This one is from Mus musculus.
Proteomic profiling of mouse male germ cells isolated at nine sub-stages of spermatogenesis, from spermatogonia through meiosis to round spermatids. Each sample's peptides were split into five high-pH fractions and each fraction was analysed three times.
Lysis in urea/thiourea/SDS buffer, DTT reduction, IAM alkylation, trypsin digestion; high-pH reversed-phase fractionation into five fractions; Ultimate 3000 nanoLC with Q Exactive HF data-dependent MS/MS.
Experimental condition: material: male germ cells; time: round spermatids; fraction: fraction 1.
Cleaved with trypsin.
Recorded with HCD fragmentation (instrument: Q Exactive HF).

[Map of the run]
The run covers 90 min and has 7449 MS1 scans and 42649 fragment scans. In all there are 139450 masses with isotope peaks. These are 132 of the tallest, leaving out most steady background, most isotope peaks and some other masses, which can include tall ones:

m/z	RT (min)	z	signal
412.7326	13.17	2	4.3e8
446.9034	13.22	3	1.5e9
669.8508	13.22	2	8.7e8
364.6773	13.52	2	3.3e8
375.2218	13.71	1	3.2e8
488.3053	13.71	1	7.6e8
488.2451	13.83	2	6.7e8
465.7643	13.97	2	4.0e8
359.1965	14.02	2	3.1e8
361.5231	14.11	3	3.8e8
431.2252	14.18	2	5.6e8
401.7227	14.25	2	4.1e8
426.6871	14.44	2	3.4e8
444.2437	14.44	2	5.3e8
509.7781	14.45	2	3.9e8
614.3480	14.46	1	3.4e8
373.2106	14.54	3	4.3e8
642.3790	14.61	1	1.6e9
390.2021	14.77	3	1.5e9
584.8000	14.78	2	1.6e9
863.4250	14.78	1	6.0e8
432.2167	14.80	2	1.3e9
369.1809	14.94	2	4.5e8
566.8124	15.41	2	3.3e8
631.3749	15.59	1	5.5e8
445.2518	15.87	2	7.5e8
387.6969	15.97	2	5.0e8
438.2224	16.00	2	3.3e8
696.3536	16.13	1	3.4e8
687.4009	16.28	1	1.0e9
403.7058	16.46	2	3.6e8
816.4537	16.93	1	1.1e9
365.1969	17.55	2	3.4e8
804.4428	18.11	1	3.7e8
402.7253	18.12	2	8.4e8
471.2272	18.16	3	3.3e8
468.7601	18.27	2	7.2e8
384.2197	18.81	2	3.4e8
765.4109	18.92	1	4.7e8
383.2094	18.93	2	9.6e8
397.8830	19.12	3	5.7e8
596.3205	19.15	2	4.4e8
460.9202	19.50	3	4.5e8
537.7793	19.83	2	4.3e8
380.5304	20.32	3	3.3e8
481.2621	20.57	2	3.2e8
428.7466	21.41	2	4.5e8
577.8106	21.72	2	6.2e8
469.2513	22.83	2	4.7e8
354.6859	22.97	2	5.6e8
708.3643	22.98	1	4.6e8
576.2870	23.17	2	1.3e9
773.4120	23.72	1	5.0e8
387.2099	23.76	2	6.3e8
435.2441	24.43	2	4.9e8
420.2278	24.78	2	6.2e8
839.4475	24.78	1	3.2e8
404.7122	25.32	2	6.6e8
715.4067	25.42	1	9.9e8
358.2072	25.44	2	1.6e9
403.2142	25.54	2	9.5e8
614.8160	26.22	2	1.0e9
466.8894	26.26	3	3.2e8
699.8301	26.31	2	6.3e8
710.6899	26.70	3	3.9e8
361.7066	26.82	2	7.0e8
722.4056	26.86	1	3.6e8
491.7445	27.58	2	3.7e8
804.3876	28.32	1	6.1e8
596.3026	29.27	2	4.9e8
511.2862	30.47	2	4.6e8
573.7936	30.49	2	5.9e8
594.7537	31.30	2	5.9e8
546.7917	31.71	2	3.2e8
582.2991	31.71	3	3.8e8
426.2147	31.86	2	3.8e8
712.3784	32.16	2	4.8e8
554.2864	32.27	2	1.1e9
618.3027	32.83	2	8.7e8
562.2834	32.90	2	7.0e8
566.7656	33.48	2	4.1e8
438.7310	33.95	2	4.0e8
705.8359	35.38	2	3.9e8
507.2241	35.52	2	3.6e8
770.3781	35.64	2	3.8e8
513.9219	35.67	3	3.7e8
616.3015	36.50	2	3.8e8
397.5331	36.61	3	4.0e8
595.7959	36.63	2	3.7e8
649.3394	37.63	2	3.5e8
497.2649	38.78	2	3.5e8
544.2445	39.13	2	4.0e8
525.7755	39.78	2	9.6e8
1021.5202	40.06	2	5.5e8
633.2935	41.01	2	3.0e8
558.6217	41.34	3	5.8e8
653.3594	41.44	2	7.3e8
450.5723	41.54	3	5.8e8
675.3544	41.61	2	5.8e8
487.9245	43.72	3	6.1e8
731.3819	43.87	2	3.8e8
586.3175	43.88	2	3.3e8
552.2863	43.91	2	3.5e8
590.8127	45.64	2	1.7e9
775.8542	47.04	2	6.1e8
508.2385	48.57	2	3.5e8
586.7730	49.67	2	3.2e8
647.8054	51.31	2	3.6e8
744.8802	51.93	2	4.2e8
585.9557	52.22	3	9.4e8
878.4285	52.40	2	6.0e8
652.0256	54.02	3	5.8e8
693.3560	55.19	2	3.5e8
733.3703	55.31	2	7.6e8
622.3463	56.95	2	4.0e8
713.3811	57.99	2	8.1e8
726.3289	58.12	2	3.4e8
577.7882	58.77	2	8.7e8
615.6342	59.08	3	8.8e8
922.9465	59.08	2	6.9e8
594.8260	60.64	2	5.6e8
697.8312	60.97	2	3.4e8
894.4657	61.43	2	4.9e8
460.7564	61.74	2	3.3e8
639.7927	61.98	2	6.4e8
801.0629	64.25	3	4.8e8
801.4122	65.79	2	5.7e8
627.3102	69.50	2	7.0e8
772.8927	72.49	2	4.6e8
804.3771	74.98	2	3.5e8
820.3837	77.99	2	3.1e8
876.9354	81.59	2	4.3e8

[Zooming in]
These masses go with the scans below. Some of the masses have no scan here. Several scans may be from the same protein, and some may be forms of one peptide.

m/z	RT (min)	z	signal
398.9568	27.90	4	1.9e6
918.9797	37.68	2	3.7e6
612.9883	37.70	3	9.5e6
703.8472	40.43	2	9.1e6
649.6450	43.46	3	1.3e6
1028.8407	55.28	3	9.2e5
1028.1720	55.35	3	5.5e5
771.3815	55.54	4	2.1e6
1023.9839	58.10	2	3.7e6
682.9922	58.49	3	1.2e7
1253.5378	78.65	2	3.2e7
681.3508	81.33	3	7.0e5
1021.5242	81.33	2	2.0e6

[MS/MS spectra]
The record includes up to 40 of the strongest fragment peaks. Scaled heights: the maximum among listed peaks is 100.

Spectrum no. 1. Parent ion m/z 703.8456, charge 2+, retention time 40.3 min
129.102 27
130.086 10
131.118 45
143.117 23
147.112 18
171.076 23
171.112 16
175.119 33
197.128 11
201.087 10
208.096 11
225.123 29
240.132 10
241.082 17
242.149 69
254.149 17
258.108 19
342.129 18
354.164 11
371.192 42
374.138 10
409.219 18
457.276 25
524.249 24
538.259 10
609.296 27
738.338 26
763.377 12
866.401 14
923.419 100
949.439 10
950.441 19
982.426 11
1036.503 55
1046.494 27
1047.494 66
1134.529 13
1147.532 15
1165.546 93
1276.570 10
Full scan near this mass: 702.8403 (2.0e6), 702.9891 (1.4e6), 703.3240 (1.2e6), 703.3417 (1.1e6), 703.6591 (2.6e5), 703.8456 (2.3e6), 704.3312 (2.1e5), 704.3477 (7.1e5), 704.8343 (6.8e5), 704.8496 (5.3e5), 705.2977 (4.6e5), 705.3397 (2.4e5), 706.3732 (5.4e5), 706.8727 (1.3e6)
Annotated peaks:
mz,ion
175.119,y1 +R
409.219,y3 +AY
538.259,y4 +E
609.296,y5 +A
738.338,y6 +E
866.401,y7 +Q
923.419,y8 +G
1036.503,y9 +L
1165.546,y10 +E
242.149,b2 +LQ
371.192,b3 +E
1147.532,y10-H2O
1276.570,y11-NH3
225.123,b2-NH3
354.164,b3-NH3
143.117,int. LG-CO
171.112,int. LG
201.087,int. EA
258.108,int. QE
Proposed peptides: {"LQELGQEAEAYR": "confident, 99%"}

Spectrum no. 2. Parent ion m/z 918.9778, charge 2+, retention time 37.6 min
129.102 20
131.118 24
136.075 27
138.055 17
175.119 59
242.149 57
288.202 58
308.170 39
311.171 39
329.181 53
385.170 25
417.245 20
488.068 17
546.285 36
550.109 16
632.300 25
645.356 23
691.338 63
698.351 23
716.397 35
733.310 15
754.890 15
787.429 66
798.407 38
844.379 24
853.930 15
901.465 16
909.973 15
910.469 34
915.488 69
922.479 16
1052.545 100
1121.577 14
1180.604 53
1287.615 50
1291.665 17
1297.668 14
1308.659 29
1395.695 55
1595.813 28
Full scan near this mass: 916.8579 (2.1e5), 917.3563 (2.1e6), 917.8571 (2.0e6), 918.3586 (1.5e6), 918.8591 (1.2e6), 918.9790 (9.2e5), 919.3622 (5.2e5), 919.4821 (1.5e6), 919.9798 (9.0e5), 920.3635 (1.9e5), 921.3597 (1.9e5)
Annotated peaks:
mz,ion
175.119,y1 +R
288.202,y2 +L
417.245,y3 +E
546.285,y4 +E
645.356,y5 +V
716.397,y6 +A
787.429,y7 +A
915.488,y8 +Q
1052.545,y9 +H
1180.604,y10 +Q
1308.659,y11 +Q
1395.695,y12 +S
698.351,y12^2+
754.890,y13^2+ +L
1595.813,y14 +S
798.407,y14^2+
242.149,b2 +LQ
329.181,b3 +S
922.479,b8
1121.577,b10 +QA
1291.665,b12 +AV
853.930,y15-NH3^2+
311.171,b3-H2O
909.973,p-H2O^2+
910.469,p-NH3^2+
Proposed peptides: {"LQSLSQQHQAAVEELR": "confident, 99%"}

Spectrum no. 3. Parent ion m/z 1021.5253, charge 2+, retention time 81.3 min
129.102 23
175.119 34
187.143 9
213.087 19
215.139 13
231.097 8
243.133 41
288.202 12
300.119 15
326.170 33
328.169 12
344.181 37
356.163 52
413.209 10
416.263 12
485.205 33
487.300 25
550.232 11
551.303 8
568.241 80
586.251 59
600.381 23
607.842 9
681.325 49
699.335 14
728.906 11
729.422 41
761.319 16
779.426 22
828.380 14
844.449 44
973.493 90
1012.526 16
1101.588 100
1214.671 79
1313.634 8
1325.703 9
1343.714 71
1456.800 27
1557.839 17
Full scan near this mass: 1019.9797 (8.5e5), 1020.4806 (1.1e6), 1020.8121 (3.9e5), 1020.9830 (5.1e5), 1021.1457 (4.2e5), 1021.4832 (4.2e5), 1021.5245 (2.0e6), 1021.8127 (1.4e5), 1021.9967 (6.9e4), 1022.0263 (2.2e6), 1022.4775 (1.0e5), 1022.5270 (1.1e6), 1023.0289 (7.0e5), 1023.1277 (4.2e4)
Annotated peaks:
mz,ion
175.119,y1 +R
288.202,y2 +L
416.263,y3 +Q
487.300,y4 +A
600.381,y5 +I
729.422,y6 +E
844.449,y7 +D
973.493,y8 +E
1101.588,y9 +K
551.303,y9^2+
1214.671,y10 +L
607.842,y10^2+
1343.714,y11 +E
1456.800,y12 +L
728.906,y12^2+
1557.839,y13 +T
779.426,y13^2+
356.163,b3 +[Gln->pyro-Glu]-QML
485.205,b4 +E
586.251,b5 +T
699.335,b6 +L
828.380,b7 +E
1313.634,b11
1325.703,y11-H2O
568.241,b5-H2O
681.325,b6-H2O
328.169,a3
1012.526,p-H2O^2+
187.143,int. TL-CO
213.087,int. ET-H2O
215.139,int. TL
231.097,int. ET
243.133,int. LE
326.170,int. LET-H2O
344.181,int. LET
Proposed peptides: {"[Gln->pyro-Glu]-QMLETLELKEDEIAQLR": "confident, 99%"}

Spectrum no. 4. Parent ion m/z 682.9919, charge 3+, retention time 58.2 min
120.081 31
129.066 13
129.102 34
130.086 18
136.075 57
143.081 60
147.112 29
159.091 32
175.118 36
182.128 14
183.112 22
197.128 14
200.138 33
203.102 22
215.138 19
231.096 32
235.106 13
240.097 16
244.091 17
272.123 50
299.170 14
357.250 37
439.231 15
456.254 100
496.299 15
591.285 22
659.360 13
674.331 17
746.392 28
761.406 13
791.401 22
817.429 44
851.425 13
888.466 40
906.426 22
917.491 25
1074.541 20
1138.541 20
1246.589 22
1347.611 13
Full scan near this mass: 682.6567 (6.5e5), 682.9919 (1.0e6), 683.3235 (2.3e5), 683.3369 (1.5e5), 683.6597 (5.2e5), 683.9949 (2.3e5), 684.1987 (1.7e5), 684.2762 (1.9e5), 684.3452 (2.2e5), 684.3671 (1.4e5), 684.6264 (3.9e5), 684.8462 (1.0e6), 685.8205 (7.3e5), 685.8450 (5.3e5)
Annotated peaks:
mz,ion
175.118,y1 +R
591.285,y4 +WTE
791.401,y6 +SL
906.426,y7 +D
231.096,b2 +TE
203.102,a2
159.091,immonium W
Proposed peptides: {"TEVEGLQQQQDSLWTER": "probable, 90%"}
Probable co-eluting peptide: AAEIANETGDWAASYHLAR, 3+, precursor 682.66. Ions: b2 143.081, b3 272.123, y4 496.299, y5 659.360, y6 746.392, y7 817.429, y8 888.466, y9 1074.541, y11 1246.589

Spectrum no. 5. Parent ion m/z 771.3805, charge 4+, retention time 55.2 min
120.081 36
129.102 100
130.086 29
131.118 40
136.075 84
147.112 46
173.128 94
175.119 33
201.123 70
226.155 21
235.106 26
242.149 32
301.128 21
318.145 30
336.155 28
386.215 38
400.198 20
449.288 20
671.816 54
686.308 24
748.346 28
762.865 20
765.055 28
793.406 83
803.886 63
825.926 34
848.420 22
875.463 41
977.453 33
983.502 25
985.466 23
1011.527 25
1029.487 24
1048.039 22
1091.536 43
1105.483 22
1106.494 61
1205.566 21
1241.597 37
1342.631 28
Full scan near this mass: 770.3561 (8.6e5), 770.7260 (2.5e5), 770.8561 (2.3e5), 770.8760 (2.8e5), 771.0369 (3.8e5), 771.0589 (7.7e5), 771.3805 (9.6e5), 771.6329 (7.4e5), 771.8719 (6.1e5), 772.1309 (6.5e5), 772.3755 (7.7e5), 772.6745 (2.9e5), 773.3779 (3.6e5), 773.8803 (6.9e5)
Annotated peaks:
mz,ion
147.112,y1 +K
686.308,y6
803.886,y15^2+
242.149,b2 +LQ
129.102,y1-H2O
130.086,y1-NH3
1048.039,y20-H2O^2+
Proposed peptides: {"LQN[Deamidated]GPMNVDAPKPLPPGELQAEVHGDTEK": "possible, 50%", "LQNGPMN[Deamidated]VDAPKPLPPGELQAEVHGDTEK": "unlikely, 10%"}

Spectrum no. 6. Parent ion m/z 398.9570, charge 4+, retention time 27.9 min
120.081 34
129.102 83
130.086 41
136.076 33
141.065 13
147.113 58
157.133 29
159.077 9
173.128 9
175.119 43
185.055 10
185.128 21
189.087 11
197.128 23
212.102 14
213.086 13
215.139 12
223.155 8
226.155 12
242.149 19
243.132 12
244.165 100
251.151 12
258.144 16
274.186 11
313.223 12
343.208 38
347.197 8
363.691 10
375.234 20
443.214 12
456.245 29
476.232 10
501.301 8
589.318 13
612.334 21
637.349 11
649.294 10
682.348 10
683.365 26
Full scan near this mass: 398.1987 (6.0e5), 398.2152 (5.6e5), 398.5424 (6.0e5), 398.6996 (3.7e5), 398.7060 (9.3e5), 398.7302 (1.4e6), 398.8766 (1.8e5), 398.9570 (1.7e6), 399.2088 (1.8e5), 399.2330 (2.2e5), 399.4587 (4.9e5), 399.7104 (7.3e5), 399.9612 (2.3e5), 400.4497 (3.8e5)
Annotated peaks:
mz,ion
147.113,y1 +K
476.232,y4 +EAE
589.318,y5 +L
363.691,y6^2+ +H
129.102,y1-H2O
130.086,y1-NH3
258.144,y2-H2O
212.102,b2-H2O
213.086,b2-NH3
443.214,int. LEAE
Proposed peptides: {"TQSEHLAVHLEAEK picked at isotope +1": "probable, 90%"}

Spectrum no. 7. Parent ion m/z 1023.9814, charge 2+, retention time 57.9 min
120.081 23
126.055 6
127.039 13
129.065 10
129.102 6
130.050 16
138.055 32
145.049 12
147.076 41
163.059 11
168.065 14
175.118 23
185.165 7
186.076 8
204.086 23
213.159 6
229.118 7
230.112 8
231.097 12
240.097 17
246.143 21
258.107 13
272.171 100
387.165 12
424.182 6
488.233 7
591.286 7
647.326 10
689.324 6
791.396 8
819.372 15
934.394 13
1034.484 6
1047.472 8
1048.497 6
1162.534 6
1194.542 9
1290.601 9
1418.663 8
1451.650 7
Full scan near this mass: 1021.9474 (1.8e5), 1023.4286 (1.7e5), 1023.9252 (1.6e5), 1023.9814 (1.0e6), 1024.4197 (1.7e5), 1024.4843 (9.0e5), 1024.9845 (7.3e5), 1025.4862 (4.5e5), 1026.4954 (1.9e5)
The same neutral mass as scan 4, at another charge and at about the same time. Recurring here: scan 4's b2, y1, y4 and y6.
Annotated peaks:
mz,ion
175.118,y1 +R
591.286,y4 +WTE
791.396,y6 +SL
1034.484,y8 +QD
1162.534,y9 +Q
1290.601,y10 +Q
1418.663,y11 +Q
231.097,b2 +TE
Proposed peptides: {"TEVEGLQQQQDSLWTER": "probable, 90%"}

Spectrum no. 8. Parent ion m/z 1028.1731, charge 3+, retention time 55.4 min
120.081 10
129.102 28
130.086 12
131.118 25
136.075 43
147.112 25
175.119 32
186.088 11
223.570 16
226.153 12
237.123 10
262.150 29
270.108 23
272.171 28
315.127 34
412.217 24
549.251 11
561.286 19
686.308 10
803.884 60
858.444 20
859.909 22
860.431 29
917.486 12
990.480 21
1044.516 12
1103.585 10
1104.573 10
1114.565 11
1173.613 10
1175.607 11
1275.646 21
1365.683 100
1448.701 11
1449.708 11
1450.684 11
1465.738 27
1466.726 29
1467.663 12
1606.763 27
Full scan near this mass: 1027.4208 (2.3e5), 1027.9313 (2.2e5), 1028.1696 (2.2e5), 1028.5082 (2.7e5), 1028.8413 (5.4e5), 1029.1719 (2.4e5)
Annotated peaks:
mz,ion
147.112,y1 +K
549.251,y5
686.308,y6 +H
1606.763,y15
803.884,y15^2+
860.431,y16^2+ +L
1114.565,y21^2+
990.480,y28^3+
129.102,y1-H2O
130.086,y1-NH3
270.108,int. N[Deamidated]GP
412.217,int. DAPK
Proposed peptides: {"LQN[Deamidated]GPMNVDAPKPLPPGELQAEVHGDTEK": "possible, 45%", "LQNGPMN[Deamidated]VDAPKPLPPGELQAEVHGDTEK": "unlikely, 5%"}

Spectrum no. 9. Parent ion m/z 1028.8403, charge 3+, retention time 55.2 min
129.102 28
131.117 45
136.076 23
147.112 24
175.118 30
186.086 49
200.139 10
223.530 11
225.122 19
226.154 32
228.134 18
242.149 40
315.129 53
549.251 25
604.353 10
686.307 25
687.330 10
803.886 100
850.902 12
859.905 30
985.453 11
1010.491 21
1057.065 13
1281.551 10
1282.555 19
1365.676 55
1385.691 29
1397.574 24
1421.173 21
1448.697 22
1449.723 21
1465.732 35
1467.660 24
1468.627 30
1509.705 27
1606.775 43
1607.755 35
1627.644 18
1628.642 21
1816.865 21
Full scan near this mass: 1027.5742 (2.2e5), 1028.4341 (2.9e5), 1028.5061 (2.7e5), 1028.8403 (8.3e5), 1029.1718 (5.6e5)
Annotated peaks:
mz,ion
147.112,y1 +K
549.251,y5
686.307,y6 +H
985.453,y9 +AEV
1509.705,y14
1606.775,y15 +P
803.886,y15^2+
1421.173,y27^2+
242.149,b2 +LQ
129.102,y1-H2O
225.122,b2-NH3
Proposed peptides: {"LQN[Deamidated]GPMNVDAPKPLPPGELQAEVHGDTEK picked at isotope +2": "likely, 75%", "LQNGPMN[Deamidated]VDAPKPLPPGELQAEVHGDTEK picked at isotope +2": "unlikely, 10%"}

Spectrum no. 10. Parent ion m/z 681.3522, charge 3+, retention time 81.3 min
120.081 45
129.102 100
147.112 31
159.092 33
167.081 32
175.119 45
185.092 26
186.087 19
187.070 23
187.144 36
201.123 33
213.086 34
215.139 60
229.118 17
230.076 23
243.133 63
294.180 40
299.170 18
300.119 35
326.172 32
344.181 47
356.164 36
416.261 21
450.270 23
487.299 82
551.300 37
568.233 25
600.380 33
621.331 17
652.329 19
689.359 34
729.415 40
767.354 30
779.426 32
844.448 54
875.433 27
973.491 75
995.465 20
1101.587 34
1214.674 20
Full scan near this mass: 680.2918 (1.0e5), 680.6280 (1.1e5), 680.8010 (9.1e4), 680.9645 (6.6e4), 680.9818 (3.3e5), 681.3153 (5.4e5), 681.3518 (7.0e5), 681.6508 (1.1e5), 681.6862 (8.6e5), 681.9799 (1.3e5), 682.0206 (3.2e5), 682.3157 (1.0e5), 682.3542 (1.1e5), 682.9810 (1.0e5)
The same neutral mass as scan 3, in a different charge state and at about the same time. Recurring here: that scan's y5, y6, y7, y8, y9, y9^2+, y10 and y13^2+.
Annotated peaks:
mz,ion
175.119,y1 +R
416.261,y3 +QL
487.299,y4 +A
600.380,y5 +I
729.415,y6 +E
844.448,y7 +D
973.491,y8 +E
1101.587,y9 +K
551.300,y9^2+
1214.674,y10 +L
779.426,y13^2+ +TLE
356.164,b3 +[Gln->pyro-Glu]-QML
568.233,b5-H2O
326.172,int. LET-H2O
344.181,int. LET
Proposed peptides: {"[Gln->pyro-Glu]-QMLETLELKEDEIAQLR": "confident, 99%"}

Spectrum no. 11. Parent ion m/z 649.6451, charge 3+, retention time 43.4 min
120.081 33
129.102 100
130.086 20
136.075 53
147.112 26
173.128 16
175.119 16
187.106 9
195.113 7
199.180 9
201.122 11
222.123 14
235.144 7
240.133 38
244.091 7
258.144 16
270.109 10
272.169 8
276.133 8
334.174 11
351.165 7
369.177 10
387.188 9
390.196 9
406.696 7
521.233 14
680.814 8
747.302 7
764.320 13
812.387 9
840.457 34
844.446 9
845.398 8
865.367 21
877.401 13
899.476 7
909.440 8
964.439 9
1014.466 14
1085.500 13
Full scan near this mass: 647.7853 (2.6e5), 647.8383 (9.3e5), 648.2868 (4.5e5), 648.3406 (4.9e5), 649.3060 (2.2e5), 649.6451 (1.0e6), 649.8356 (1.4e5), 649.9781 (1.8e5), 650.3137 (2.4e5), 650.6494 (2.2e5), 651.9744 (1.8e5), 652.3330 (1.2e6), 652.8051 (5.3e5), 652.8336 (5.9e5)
Annotated peaks:
mz,ion
147.112,y1 +K
390.196,y3 +NE
521.233,y4 +M
764.320,y6 +QD
877.401,y7 +I
1014.466,y8 +H
1085.500,y9 +A
680.814,y11^2+ +FQ
845.398,y14^2+ +ESL
909.440,y15^2+ +K
258.144,b2 +EK
387.188,b3 +E
129.102,y1-H2O
130.086,y1-NH3
747.302,y6-NH3
240.133,b2-H2O
369.177,b3-H2O
120.081,immonium F
Proposed peptides: {"EKESLFQAHIQDMNEK": "confident, 99%"}

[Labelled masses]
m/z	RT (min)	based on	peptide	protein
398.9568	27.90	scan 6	TQSEHLAVHLEAEK picked at isotope +1	Golga4
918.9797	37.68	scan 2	LQSLSQQHQAAVEELR	Golga4
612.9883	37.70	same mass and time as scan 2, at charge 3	LQSLSQQHQAAVEELR	Golga4
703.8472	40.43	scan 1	LQELGQEAEAYR	Golga4
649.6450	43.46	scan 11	EKESLFQAHIQDMNEK	Golga4
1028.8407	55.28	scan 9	LQN[Deamidated]GPMNVDAPKPLPPGELQAEVHGDTEK picked at isotope +2 (uncertain)	Golga4
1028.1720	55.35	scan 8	LQN[Deamidated]GPMNVDAPKPLPPGELQAEVHGDTEK (only a guess)	Golga4, if the peptide is right
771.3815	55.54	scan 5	LQN[Deamidated]GPMNVDAPKPLPPGELQAEVHGDTEK (uncertain)	Golga4, if the peptide is right
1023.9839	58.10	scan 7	TEVEGLQQQQDSLWTER	Golga4
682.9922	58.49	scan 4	TEVEGLQQQQDSLWTER	Golga4
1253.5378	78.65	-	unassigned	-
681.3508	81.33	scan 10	[Gln->pyro-Glu]-QMLETLELKEDEIAQLR	Golga4
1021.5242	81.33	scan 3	[Gln->pyro-Glu]-QMLETLELKEDEIAQLR	Golga4

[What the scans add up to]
- Scans 1, 2, 3, 4, 6, 7, 9, 10 and 11: 7 peptides of Golgin subfamily A member 4 (Golga4, Q91VW5). These scans cover residues 256-284, 392-408, 575-586, 605-618, 634-666 and 679-694 of its 2238 residues. Scans 5 and 8 may belong here too.